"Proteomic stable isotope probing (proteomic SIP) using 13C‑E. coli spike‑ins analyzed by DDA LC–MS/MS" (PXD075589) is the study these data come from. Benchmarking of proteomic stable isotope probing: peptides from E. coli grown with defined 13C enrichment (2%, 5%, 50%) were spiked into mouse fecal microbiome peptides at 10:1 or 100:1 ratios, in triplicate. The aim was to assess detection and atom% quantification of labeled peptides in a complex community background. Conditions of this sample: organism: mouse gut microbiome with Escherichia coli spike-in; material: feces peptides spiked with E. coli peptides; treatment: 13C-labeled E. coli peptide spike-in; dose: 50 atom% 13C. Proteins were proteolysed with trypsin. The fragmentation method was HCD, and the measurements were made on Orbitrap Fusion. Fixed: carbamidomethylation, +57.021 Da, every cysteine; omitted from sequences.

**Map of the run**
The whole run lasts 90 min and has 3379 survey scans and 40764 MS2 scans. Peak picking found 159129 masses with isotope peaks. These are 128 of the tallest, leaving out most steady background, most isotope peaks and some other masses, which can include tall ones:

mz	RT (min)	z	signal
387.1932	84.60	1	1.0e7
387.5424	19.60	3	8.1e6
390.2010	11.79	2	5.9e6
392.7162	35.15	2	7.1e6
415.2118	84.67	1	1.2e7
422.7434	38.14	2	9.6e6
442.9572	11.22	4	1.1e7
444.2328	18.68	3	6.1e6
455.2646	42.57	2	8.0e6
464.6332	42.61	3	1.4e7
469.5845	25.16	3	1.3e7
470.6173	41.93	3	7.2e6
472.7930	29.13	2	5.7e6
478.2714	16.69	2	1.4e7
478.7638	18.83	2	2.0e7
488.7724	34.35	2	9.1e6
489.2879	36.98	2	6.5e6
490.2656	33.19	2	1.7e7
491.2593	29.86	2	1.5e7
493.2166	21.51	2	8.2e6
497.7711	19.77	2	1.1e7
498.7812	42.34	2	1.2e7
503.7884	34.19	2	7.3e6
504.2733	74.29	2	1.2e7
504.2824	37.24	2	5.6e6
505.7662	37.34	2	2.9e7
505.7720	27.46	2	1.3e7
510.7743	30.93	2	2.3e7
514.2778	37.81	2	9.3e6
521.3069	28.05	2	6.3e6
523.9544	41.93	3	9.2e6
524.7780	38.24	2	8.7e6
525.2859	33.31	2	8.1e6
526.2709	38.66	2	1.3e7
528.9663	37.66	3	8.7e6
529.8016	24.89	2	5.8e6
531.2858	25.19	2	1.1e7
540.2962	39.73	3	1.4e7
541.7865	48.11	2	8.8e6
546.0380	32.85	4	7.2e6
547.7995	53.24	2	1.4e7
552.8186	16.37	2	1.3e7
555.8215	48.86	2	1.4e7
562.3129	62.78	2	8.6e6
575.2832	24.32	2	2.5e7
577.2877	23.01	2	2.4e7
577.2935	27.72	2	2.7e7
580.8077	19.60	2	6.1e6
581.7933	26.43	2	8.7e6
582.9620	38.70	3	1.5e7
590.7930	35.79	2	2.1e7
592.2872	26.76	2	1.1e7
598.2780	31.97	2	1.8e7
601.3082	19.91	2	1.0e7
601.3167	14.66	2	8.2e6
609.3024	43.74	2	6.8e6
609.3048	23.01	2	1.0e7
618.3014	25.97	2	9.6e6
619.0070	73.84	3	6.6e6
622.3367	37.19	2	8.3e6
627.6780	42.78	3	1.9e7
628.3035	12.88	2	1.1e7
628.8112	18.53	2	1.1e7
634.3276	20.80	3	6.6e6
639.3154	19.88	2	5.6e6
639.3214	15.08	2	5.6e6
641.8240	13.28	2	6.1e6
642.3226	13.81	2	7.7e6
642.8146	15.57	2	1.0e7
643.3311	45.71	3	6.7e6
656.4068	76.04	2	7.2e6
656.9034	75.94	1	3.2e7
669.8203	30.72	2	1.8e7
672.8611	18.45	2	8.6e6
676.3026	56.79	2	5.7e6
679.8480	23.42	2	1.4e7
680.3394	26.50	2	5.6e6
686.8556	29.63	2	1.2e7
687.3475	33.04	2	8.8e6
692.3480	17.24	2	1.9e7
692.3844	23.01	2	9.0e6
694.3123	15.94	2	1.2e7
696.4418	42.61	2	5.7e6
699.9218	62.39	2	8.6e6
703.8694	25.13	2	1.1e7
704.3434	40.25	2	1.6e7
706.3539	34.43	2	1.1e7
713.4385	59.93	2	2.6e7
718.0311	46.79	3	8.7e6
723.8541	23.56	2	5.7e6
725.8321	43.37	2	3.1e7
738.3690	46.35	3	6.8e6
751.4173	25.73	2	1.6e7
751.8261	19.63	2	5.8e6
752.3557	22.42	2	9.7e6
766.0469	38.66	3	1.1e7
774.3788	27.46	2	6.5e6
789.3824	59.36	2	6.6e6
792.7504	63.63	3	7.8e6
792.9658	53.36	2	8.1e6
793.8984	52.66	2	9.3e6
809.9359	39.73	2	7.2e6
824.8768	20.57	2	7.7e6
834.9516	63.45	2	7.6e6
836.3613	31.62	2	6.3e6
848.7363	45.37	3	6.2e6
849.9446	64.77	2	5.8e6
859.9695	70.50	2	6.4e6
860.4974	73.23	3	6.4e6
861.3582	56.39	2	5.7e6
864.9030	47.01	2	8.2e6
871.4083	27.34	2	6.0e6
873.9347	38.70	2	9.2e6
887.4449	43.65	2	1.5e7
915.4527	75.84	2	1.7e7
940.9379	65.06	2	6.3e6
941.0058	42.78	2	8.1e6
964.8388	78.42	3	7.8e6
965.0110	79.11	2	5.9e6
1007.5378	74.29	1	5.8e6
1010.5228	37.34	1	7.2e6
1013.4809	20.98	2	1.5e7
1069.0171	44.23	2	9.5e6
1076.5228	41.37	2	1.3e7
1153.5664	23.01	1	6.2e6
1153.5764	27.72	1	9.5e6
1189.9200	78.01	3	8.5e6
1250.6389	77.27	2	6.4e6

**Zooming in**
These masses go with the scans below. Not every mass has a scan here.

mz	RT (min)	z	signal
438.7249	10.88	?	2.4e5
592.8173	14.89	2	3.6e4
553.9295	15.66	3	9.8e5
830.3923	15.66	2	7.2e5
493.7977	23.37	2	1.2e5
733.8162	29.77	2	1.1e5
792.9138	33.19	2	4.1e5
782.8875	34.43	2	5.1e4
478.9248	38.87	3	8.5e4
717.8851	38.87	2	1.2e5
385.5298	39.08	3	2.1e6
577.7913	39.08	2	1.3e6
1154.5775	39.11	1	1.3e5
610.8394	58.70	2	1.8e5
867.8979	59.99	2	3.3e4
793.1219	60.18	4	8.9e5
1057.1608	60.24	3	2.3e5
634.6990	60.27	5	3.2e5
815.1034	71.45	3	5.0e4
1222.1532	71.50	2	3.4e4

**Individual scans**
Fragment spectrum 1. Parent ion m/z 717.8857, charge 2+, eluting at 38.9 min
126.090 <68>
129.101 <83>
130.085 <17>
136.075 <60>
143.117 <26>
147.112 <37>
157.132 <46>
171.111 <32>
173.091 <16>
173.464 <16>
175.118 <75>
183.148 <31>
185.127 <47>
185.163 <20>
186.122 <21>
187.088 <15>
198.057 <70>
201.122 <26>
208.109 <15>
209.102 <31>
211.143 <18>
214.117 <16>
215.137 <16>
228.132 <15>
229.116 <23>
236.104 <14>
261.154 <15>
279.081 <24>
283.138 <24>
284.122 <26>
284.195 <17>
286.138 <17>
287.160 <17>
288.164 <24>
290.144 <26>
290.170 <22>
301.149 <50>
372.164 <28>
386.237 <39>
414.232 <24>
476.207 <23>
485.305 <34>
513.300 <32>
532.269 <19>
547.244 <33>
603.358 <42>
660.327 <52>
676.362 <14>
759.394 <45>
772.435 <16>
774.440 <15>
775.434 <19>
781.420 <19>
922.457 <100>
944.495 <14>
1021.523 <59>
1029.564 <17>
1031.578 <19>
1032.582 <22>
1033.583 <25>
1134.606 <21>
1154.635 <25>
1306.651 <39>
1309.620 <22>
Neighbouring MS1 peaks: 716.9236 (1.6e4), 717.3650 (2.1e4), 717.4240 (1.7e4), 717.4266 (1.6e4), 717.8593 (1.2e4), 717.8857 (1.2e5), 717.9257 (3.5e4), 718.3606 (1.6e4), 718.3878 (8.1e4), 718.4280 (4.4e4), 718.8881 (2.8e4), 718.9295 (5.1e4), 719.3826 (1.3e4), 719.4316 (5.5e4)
Rank 1: KGDIVYVLAGEDR
P(correct): 0.99
Assigned peaks:
136.08,Imm-Y
175.12,y1
186.12,b2
283.14,b3-H2O
284.12,b3-NH3
284.20,int(VLA)
286.14,int(GDI)
290.14,y2
301.15,b3
386.24,a4
414.23,b4
476.21,y4
485.31,a5
513.30,b5
547.24,y5
660.33,y6
676.36,b6
759.39,y7
775.43,b7
922.46,y8
1021.52,y9
1134.61,y10
1306.65,y12

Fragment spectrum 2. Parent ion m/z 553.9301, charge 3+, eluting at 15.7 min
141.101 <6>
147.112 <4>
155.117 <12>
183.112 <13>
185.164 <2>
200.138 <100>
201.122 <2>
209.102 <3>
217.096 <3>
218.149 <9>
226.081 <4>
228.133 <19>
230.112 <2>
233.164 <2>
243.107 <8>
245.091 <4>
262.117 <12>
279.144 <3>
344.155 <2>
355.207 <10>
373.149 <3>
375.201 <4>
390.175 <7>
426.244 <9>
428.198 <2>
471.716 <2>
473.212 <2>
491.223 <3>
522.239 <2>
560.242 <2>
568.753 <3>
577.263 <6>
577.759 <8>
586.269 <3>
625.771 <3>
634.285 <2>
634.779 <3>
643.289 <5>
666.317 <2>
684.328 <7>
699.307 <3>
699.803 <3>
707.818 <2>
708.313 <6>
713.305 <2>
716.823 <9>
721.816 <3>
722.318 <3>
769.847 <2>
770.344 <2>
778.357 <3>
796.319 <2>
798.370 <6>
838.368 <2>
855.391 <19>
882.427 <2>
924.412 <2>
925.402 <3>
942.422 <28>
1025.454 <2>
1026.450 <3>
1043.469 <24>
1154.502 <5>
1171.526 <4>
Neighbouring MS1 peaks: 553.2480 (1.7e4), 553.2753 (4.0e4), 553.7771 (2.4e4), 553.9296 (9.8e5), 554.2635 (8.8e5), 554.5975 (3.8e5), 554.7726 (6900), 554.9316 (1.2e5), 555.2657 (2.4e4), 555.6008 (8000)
Rank 1: NIFNQTSGNEEAHAK
P(correct): 0.99
Assigned peaks:
147.11,y1
200.14,a2
201.12,y2-NH3
209.10,int(AH)
218.15,y2
228.13,b2
230.11,int(QT)
243.11,int(NQ)
262.12,int(FN)
344.16,int(NQT)
355.21,y3
375.20,b3
390.18,int(FNQ)
426.24,y4
428.20,y8++
471.72,y9++
491.22,int(FNQT)
522.24,y10++
577.26,y11-H2O++
577.76,y11-NH3++
586.27,y11++
634.29,y12-H2O++
634.78,y12-NH3++
643.29,y12++
666.32,y6-H2O
684.33,y6
707.82,y13-H2O++
708.31,y13-NH3++
713.31,b13-NH3++
716.82,y13++
721.82,b13++
722.32,b13++ M+1
798.37,y7
838.37,y8-NH3
855.39,y8
924.41,y9-H2O
925.40,y9-NH3
942.42,y9
1025.45,y10-H2O
1026.45,y10-NH3
1043.47,y10
1154.50,y11-NH3
1171.53,y11

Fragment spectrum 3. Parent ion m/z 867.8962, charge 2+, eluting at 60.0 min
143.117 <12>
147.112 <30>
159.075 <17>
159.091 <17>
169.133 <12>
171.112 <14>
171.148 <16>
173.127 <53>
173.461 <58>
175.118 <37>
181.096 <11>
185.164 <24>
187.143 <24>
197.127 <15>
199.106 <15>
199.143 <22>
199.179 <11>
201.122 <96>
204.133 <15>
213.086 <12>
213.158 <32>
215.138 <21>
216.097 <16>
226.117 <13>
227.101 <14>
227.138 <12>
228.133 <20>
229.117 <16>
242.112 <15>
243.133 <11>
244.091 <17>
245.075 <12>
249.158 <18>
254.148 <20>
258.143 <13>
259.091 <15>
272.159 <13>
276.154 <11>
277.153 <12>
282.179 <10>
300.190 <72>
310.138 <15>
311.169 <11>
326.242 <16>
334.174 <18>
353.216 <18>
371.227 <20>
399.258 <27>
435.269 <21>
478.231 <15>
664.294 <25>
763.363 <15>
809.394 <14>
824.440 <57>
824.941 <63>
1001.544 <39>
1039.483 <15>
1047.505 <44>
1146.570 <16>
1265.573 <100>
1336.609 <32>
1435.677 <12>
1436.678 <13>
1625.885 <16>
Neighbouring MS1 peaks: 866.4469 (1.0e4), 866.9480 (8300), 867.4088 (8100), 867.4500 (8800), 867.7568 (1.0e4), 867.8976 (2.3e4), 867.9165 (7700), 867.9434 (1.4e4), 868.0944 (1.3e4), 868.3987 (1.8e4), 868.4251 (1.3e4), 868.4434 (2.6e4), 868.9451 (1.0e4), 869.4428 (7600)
Rank 1: SAGDEEVGNLVADAMEK
P(correct): 0.90
Assigned peaks:
147.11,y1
159.08,b2
216.10,b3
258.14,y2-H2O
276.15,y2
478.23,y4
664.29,y6
763.36,y7
1047.51,y10
1146.57,y11

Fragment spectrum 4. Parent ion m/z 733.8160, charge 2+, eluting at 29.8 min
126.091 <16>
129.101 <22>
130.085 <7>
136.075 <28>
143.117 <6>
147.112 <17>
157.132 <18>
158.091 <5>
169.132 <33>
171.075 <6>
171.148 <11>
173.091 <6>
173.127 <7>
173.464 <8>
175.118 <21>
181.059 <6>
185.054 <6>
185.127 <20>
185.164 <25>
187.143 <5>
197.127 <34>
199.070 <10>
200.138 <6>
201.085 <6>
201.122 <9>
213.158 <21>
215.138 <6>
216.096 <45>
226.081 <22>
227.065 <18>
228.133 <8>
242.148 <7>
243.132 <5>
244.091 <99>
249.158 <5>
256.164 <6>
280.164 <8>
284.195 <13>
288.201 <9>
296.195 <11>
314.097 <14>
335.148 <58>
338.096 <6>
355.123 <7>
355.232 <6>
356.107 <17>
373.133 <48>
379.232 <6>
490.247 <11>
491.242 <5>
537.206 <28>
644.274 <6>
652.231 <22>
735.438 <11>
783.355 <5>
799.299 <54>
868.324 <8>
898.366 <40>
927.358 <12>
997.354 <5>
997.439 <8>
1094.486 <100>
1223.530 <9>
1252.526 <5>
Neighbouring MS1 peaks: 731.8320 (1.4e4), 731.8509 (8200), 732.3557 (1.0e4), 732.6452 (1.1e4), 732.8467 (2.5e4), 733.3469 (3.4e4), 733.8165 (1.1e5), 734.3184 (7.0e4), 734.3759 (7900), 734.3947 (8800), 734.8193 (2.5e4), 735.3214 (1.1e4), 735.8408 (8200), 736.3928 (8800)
Rank 1: NEEPVVFDSDCR
P(correct): 0.99
Assigned peaks:
158.09,y1-NH3
169.13,int(PV-CO)
175.12,y1
197.13,int(PV)
216.10,a2
226.08,b2-H2O
227.07,b2-NH3
244.09,b2
296.20,int(PVV)
335.15,y2
355.12,b3-H2O
356.11,b3-NH3
373.13,b3
537.21,y4
652.23,y5
799.30,y6
898.37,y7
997.44,y8
1094.49,y9
1223.53,y10

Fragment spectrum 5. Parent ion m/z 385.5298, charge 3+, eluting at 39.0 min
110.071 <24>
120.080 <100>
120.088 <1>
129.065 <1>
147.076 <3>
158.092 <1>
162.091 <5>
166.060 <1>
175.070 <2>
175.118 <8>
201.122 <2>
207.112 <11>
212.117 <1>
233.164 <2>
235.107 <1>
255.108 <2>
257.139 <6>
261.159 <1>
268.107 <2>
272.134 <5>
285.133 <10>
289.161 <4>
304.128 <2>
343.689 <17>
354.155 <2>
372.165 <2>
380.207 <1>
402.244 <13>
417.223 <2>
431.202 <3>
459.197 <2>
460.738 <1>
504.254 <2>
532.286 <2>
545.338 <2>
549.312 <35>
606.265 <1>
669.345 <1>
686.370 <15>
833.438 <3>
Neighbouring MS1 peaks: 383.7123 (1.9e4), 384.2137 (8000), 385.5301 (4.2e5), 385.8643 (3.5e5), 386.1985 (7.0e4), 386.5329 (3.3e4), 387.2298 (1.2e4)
Rank 1: FSSFHFLNR
P(correct): 0.99
Assigned peaks:
110.07,Imm-H
120.08,Imm-F
147.08,int(SS-CO)
158.09,y1-NH3
175.07,int(SS)
175.12,y1
207.11,a2
233.16,int(FL-CO)
235.11,b2
257.14,int(FH-CO)
261.16,int(FL)
272.13,y2-NH3
285.13,int(FH)
289.16,y2
304.13,b3-H2O
343.69,y5++
354.16,int(SFH-H2O)
372.17,int(SFH)
402.24,y3
417.22,y6++
459.20,int(SSFH)
460.74,y7++
504.25,y8++
532.29,y4-NH3
549.31,y4
606.27,b5
669.35,y5-NH3
686.37,y5
833.44,y6

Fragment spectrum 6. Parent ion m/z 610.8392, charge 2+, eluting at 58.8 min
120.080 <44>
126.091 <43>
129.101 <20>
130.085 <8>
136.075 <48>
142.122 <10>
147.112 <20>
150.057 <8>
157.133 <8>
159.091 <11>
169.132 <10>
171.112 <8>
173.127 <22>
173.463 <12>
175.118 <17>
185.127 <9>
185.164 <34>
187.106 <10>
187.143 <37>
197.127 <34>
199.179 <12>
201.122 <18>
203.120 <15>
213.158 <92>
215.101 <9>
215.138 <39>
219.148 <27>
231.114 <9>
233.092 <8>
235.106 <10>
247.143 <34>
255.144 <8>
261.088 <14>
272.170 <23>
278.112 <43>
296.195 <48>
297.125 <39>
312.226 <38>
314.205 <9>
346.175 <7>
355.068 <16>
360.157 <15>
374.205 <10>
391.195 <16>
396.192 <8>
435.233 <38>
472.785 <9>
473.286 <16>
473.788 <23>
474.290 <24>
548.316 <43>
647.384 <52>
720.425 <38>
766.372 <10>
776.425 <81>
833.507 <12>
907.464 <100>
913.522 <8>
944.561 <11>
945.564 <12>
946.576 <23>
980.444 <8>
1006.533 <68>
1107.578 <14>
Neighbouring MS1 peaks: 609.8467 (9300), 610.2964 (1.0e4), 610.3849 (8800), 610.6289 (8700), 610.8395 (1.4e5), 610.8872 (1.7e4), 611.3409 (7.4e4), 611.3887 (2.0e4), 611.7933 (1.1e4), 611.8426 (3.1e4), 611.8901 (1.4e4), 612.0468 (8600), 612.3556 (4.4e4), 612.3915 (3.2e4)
Rank 1: LTVMEVIYPR
P(correct): 0.99
Assigned peaks:
136.08,Imm-Y
173.13,int(TV-CO)
175.12,y1
185.16,int(VI-CO)
187.14,a2
197.13,b2-H2O
201.12,int(TV)
203.12,int(VM-CO)
213.16,int(VI)
215.14,b2
231.11,int(VM)
233.09,int(ME-CO)
255.14,y2-NH3
261.09,int(ME)
272.17,y2
296.20,b3-H2O
314.21,b3
360.16,int(VME)
374.21,int(IYP)
435.23,y3
548.32,y4
647.38,y5
776.43,y6
907.46,y7
1006.53,y8
1107.58,y9

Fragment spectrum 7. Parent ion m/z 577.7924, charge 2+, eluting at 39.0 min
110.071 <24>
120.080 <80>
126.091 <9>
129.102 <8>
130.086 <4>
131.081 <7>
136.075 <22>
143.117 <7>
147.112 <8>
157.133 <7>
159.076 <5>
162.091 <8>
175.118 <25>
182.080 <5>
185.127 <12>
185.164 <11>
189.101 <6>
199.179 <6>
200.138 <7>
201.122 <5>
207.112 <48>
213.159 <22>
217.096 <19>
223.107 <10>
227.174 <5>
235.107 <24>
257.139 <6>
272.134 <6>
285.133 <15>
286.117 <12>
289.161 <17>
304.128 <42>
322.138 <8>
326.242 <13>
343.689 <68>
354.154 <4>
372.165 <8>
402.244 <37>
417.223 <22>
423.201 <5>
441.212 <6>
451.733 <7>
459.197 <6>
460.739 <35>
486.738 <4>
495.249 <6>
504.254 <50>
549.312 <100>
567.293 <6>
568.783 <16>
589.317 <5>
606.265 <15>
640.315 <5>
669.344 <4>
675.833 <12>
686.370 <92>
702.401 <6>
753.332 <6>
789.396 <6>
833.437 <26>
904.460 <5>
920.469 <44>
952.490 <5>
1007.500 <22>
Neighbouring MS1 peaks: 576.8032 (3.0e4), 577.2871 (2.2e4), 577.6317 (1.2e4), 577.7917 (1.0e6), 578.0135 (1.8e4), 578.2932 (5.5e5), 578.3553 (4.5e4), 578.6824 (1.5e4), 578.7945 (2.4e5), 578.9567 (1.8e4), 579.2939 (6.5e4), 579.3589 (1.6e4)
The same neutral mass as scan 5, at another charge and at about the same time. Shared peaks include scan 5's y3, y4, y5, y5++, y6, y6++, y7++ and y8++.
Rank 1: FSSFHFLNR
P(correct): 0.99
Assigned peaks:
110.07,Imm-H
120.08,Imm-F
175.12,y1
207.11,a2
217.10,b2-H2O
235.11,b2
257.14,int(FH-CO)
272.13,y2-NH3
285.13,int(FH)
289.16,y2
304.13,b3-H2O
322.14,b3
343.69,y5++
354.15,int(SFH-H2O)
372.17,int(SFH)
402.24,y3
417.22,y6++
451.73,y7-H2O++
459.20,int(SSFH)
460.74,y7++
495.25,y8-H2O++
504.25,y8++
549.31,y4
568.78,parent-H2O++
606.27,b5
669.34,y5-NH3
686.37,y5
753.33,b6
833.44,y6
920.47,y7
1007.50,y8

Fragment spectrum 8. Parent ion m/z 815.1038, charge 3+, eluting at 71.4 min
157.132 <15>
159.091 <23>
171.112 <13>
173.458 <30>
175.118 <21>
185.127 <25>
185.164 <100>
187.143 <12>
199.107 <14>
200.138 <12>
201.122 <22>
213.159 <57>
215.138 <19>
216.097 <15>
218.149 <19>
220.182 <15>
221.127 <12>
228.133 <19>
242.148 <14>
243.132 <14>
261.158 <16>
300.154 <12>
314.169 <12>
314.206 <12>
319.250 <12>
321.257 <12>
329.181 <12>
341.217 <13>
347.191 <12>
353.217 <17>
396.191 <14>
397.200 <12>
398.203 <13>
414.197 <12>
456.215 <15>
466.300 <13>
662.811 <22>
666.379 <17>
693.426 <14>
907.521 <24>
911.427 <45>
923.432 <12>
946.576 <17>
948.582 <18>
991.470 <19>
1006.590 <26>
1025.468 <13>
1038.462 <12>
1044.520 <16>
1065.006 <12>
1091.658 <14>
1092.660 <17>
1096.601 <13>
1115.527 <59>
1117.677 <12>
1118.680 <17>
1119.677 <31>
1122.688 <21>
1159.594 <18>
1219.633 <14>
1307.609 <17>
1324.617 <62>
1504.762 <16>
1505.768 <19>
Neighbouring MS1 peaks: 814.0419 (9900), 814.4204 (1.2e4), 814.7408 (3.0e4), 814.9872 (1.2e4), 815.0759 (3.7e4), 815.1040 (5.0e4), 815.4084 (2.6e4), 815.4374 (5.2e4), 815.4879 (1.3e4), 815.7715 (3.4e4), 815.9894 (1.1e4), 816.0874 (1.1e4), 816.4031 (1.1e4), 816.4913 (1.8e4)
Rank 1: IAEPVGVIGAVIPTTNPTSTACFK
P(correct): 0.90
Assigned peaks:
157.13,a2
185.13,b2
228.13,int(GAV)
242.15,int(IGA)
300.15,int(PTT)
314.17,b3
341.22,int(VIGA)
353.22,int(PVGV)
414.20,int(PTTN)
456.22,y8++
466.30,int(PVGVI)
662.81,y12++
666.38,b7
907.52,b10
911.43,y8
1006.59,b11
1025.47,y9
1119.68,b12
1324.62,y12

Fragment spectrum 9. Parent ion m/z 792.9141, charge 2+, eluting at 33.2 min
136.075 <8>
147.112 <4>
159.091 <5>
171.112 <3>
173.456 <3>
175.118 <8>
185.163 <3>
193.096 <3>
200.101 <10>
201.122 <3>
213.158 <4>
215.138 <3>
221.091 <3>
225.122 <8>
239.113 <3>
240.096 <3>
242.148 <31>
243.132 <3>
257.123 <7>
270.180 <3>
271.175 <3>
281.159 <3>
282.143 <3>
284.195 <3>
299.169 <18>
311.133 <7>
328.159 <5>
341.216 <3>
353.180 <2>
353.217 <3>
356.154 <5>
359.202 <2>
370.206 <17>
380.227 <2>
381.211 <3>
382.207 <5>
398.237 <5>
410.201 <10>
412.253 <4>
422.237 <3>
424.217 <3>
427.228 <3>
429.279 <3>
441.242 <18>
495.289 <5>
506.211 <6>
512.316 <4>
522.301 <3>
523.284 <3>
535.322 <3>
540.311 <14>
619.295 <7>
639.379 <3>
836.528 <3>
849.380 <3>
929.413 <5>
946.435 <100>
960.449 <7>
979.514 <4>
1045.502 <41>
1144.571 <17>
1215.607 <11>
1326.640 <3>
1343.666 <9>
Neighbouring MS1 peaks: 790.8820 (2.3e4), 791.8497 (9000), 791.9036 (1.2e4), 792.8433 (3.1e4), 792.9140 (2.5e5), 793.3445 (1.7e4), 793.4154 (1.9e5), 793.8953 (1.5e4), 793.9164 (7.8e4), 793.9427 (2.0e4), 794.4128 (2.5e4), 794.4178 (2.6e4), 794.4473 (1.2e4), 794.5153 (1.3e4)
Rank 1: LQQAVVPTEIGCNR
P(correct): 0.99
Assigned peaks:
171.11,int(AV)
175.12,y1
200.10,int(QA)
215.14,int(EI-CO)
225.12,b2-NH3
242.15,b2
243.13,int(EI)
257.12,int(QQ)
270.18,int(AVV)
299.17,int(QAV)
328.16,int(QQA)
353.18,b3-NH3
370.21,b3
398.24,int(QAVV)
424.22,b4-NH3
427.23,int(QQAV)
441.24,b4
506.21,y4
512.32,a5
522.30,b5-H2O
523.28,b5-NH3
540.31,b5
619.30,y5
639.38,b6
849.38,y7
929.41,y8-NH3
946.44,y8
1045.50,y9
1144.57,y10
1215.61,y11
1326.64,y12-NH3
1343.67,y12

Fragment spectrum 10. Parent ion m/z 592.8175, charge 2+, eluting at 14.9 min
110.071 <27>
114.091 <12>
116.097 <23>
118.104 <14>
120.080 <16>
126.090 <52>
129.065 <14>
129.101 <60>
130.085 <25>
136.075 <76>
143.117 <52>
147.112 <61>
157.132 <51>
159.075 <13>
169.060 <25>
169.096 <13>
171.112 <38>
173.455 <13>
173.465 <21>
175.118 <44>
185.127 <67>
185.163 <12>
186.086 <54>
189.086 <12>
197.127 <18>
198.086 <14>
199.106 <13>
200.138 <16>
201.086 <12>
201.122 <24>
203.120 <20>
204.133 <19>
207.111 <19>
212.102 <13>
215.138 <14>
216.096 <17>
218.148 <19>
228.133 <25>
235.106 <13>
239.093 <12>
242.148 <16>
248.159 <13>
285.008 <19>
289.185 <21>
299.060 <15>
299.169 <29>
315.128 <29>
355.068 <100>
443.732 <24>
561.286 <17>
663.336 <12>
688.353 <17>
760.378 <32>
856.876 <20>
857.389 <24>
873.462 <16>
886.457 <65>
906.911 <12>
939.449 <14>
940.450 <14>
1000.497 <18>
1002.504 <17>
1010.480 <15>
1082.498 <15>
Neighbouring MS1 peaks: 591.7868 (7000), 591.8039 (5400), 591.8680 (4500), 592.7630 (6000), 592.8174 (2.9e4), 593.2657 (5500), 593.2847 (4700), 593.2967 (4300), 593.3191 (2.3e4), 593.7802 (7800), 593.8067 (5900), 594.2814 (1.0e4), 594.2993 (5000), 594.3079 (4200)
Rank 1: LANPTNDAVAAK
P(correct): 0.99
Assigned peaks:
129.10,y1-H2O
130.09,y1-NH3
147.11,y1
157.13,a2
185.13,b2
200.14,y2-H2O
201.12,y2-NH3
218.15,y2
242.15,int(AVA)
289.19,y3
299.17,b3
443.73,y9++
688.35,y7
886.46,y9
1000.50,y10

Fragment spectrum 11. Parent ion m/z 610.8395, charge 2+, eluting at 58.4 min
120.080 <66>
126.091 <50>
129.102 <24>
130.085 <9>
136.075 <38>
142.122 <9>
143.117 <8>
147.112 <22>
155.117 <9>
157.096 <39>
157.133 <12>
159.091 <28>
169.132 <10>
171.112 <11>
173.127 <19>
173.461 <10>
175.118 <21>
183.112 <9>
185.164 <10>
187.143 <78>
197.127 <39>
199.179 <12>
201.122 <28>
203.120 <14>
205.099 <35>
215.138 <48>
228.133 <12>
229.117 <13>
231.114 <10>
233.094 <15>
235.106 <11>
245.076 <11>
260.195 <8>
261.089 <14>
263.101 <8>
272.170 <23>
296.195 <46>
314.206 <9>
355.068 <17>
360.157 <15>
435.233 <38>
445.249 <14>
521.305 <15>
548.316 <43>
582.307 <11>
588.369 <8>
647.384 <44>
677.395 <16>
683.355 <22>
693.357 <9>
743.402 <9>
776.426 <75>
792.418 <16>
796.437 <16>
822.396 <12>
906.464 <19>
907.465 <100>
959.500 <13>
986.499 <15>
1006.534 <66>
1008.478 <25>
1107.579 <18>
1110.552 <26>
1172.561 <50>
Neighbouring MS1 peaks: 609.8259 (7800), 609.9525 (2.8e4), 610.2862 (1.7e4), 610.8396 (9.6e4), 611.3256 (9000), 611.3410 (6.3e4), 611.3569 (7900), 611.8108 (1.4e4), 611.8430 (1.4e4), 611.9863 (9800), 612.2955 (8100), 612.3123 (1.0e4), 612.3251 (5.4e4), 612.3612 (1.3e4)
Same precursor as scan 6 and at about the same time. Shared peaks include scan 6's y2, y3, y4, y5, y6, y7, y8 and y9.
Rank 1: LTVMEVIYPR
P(correct): 0.99
Assigned peaks:
136.08,Imm-Y
173.13,int(TV-CO)
175.12,y1
183.11,int(TV-H2O)
187.14,a2
197.13,b2-H2O
201.12,int(TV)
203.12,int(VM-CO)
215.14,b2
229.12,int(EV)
231.11,int(VM)
233.09,int(ME-CO)
261.09,int(ME)
272.17,y2
296.20,b3-H2O
314.21,b3
360.16,int(VME)
435.23,y3
445.25,b4
548.32,y4
647.38,y5
776.43,y6
907.47,y7
1006.53,y8
1107.58,y9

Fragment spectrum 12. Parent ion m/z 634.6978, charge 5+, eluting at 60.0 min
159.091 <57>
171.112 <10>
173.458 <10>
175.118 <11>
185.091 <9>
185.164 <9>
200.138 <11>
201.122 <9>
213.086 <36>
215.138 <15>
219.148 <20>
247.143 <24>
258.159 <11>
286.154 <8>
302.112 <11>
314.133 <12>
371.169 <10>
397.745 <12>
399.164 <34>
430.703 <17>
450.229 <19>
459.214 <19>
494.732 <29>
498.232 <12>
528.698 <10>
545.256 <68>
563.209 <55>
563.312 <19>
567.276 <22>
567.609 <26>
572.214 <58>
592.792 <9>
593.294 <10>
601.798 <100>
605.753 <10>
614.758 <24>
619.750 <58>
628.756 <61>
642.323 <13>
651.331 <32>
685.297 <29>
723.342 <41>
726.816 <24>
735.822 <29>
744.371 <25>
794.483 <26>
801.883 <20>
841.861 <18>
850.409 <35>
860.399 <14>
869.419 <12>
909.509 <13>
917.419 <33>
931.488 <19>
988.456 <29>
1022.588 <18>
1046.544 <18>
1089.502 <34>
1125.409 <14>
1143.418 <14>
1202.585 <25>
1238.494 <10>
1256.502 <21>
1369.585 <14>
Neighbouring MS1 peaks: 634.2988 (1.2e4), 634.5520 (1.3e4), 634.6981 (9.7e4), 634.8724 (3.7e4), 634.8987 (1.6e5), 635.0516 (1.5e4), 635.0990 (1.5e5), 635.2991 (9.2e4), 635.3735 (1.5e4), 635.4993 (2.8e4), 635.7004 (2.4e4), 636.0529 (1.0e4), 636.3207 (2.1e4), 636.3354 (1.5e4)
Rank 1: DGSFHHTCGGSLITPDWVLTAGHCISTSR
P(correct): 0.99
Assigned peaks:
159.09,Imm-W
175.12,y1
185.09,int(PD-CO)
201.12,int(SL)
213.09,int(PD)
215.14,int(IT)
258.16,int(WV-CO)
286.15,int(WV)
302.11,int(DW)
314.13,int(TPD)
399.16,int(PDW)
430.70,y7++
450.23,y4
459.21,y8++
494.73,y9++
498.23,int(PDWV)
528.70,b10++
545.26,y10++
563.21,b11-H2O++
563.31,y5
567.28,y15+++
567.61,y15+++ M+1
572.21,b11++
592.79,y11-H2O++
593.29,y11-H2O++ M+1
601.80,y11++
619.75,b12-H2O++
628.76,b12++
642.32,y12-H2O++
651.33,y12++
685.30,b13++
723.34,y6
726.82,b14-H2O++
735.82,b14++
744.37,y13++
801.88,y14++
841.86,b16++
850.41,y15++
860.40,y7
917.42,y8
988.46,y9
1089.50,y10
1125.41,b11-H2O
1143.42,b11
1202.59,y11
1238.49,b12-H2O
1256.50,b12
1369.59,b13

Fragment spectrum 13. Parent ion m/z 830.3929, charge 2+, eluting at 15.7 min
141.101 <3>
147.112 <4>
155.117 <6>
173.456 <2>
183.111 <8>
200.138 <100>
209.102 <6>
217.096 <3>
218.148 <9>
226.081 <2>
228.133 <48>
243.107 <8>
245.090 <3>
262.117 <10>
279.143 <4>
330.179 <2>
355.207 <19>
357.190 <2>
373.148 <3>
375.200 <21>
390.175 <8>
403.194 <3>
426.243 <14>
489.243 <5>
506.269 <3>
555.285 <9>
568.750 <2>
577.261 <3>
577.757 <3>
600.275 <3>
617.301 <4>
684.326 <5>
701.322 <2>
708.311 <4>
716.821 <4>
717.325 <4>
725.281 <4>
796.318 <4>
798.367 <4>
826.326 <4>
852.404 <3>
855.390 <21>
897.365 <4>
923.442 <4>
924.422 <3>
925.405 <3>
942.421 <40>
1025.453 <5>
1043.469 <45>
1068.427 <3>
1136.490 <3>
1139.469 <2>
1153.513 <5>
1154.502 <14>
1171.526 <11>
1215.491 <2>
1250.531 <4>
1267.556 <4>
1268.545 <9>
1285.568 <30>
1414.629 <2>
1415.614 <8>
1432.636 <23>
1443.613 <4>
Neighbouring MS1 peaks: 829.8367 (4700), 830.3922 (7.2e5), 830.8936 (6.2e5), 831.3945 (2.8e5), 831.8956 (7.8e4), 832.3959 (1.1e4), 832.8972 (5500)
The same neutral mass as scan 2, in a different charge state and at about the same time. Recurring here: scan 2's y4, y6, y7, y8, y9, y10, y11 and y13++.
Rank 1: NIFNQTSGNEEAHAK
P(correct): 0.99
Assigned peaks:
147.11,y1
200.14,a2
209.10,int(AH)
218.15,y2
228.13,b2
243.11,int(NQ)
262.12,int(FN)
355.21,y3
357.19,b3-H2O
375.20,b3
390.18,int(FNQ)
426.24,y4
489.24,b4
555.29,y5
577.26,y11-H2O++
577.76,y11-NH3++
600.28,b5-NH3
617.30,b5
684.33,y6
701.32,b6-NH3
708.31,y13-NH3++
716.82,y13++
717.33,y13++ M+1
798.37,y7
855.39,y8
942.42,y9
1025.45,y10-H2O
1043.47,y10
1153.51,y11-H2O
1154.50,y11-NH3
1171.53,y11
1267.56,y12-H2O
1268.55,y12-NH3
1285.57,y12
1414.63,y13-H2O
1415.61,y13-NH3
1432.64,y13

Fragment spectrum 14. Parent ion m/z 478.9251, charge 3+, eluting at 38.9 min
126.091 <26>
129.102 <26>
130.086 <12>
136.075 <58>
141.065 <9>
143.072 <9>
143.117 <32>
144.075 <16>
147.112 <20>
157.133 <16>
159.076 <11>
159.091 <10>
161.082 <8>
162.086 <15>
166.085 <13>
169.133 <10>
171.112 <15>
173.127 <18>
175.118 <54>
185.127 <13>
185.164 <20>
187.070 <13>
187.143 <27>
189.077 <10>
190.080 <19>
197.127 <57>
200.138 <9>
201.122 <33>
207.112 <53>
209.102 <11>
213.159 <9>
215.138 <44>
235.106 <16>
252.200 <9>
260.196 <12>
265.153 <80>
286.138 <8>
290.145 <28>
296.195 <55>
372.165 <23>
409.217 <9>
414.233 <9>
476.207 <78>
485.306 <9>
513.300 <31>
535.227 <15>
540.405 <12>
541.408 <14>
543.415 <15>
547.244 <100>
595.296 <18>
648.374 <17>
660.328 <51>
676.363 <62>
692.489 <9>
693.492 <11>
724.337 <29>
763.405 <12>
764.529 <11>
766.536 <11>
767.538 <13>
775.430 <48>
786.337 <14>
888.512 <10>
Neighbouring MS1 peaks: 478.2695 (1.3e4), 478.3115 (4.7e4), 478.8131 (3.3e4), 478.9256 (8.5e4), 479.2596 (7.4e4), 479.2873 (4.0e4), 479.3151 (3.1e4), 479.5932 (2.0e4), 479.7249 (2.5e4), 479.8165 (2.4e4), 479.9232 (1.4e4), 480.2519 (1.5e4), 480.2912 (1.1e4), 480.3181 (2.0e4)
The same neutral mass as scan 1, at another charge and at about the same time. The peaks in common include scan 1's b5, b6, b7, y1, y2, y4, y5 and y6.
Rank 1: KGDIVYVLAGEDR
P(correct): 0.99
Assigned peaks:
136.08,Imm-Y
175.12,y1
286.14,int(GDI)
290.15,y2
414.23,b4
476.21,y4
485.31,a5
513.30,b5
547.24,y5
660.33,y6
676.36,b6
775.43,b7
888.51,b8

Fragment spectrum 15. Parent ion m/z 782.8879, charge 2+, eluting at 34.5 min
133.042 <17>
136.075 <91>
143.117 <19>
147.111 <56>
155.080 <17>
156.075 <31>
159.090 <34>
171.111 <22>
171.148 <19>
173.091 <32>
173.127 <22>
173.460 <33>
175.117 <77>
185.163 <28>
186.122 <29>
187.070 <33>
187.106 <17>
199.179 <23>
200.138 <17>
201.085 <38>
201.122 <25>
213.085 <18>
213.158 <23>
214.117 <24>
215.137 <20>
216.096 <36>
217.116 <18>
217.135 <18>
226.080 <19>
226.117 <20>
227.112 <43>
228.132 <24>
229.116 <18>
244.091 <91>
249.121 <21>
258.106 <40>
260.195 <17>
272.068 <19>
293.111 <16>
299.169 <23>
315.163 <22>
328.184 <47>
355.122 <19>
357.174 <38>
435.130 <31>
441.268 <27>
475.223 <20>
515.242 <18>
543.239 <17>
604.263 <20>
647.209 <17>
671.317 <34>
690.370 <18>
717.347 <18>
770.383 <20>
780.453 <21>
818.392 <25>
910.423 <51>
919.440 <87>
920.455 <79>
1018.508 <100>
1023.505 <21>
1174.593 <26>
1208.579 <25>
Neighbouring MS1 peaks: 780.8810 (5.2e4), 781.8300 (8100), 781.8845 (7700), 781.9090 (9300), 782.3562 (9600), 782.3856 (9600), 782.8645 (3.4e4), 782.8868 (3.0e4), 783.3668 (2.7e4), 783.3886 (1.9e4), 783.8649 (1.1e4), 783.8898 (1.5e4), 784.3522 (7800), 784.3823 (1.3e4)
Rank 1: NEINAISTACSSGLK
P(correct): 0.75
Assigned peaks:
133.04,Imm-C(cam)
147.11,y1
216.10,a2
226.08,b2-H2O
244.09,b2
260.20,y2
357.17,b3
717.35,y14-NH3++
910.42,y9
1023.51,y10
1208.58,y12

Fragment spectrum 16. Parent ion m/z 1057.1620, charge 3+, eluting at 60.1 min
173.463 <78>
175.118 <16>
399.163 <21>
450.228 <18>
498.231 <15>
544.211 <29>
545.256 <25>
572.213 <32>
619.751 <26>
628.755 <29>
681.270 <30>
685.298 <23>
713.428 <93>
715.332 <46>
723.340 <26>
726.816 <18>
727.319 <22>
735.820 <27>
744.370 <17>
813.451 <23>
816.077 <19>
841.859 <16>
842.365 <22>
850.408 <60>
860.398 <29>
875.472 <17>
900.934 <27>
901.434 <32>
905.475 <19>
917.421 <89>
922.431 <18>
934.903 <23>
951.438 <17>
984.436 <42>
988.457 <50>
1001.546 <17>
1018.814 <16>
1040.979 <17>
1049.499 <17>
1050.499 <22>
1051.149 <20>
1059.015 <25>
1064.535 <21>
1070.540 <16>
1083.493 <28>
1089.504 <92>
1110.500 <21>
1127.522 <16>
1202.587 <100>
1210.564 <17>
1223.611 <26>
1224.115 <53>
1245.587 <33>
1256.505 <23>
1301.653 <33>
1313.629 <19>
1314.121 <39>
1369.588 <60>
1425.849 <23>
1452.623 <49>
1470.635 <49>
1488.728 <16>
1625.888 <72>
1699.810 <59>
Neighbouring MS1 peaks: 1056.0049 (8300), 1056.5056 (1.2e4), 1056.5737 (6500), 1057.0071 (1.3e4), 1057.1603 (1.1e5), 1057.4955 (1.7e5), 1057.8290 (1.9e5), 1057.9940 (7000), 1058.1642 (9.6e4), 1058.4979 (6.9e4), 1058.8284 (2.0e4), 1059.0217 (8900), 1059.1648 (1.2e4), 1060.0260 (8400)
The same neutral mass as scan 12, at another charge and at about the same time. Recurring here: scan 12's y7, y8, y9, y10, y10++, y11, y13++ and y15++.
Rank 1: DGSFHHTCGGSLITPDWVLTAGHCISTSR
P(correct): 0.99
Assigned peaks:
175.12,y1
399.16,int(PDW)
450.23,y4
498.23,int(PDWV)
544.21,b5
545.26,y10++
572.21,b11++
619.75,b12-H2O++
628.76,b12++
681.27,b6
685.30,b13++
723.34,y6
726.82,b14-H2O++
727.32,b14-H2O++ M+1
735.82,b14++
744.37,y13++
841.86,b16++
842.37,b16++ M+1
850.41,y15++
860.40,y7
900.93,y16++
901.43,y16++ M+1
917.42,y8
934.90,b17++
984.44,b18++
988.46,y9
1018.81,y28+++
1040.98,b19++
1051.15,parent-H2O+++
1089.50,y10
1202.59,y11
1256.51,b12
1301.65,y12
1313.63,y24++
1314.12,y24++ M+1
1369.59,b13
1452.62,b14-H2O
1470.64,b14
1699.81,y15

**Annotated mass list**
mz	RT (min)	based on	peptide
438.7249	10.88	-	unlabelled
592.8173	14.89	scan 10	LANPTNDAVAAK
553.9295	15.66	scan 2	NIFNQTSGNEEAHAK
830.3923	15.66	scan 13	NIFNQTSGNEEAHAK
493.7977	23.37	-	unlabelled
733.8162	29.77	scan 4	NEEPVVFDSDCR
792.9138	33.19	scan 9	LQQAVVPTEIGCNR
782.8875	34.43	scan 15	NEINAISTACSSGLK (uncertain)
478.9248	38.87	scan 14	KGDIVYVLAGEDR
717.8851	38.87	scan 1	KGDIVYVLAGEDR
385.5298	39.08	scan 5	FSSFHFLNR
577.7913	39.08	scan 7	FSSFHFLNR
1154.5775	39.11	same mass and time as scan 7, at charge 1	FSSFHFLNR
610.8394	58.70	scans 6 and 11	LTVMEVIYPR
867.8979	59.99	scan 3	SAGDEEVGNLVADAMEK
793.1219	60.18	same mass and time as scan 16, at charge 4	DGSFHHTCGGSLITPDWVLTAGHCISTSR
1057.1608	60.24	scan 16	DGSFHHTCGGSLITPDWVLTAGHCISTSR
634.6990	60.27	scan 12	DGSFHHTCGGSLITPDWVLTAGHCISTSR
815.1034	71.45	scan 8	IAEPVGVIGAVIPTTNPTSTACFK
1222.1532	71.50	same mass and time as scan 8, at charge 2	IAEPVGVIGAVIPTTNPTSTACFK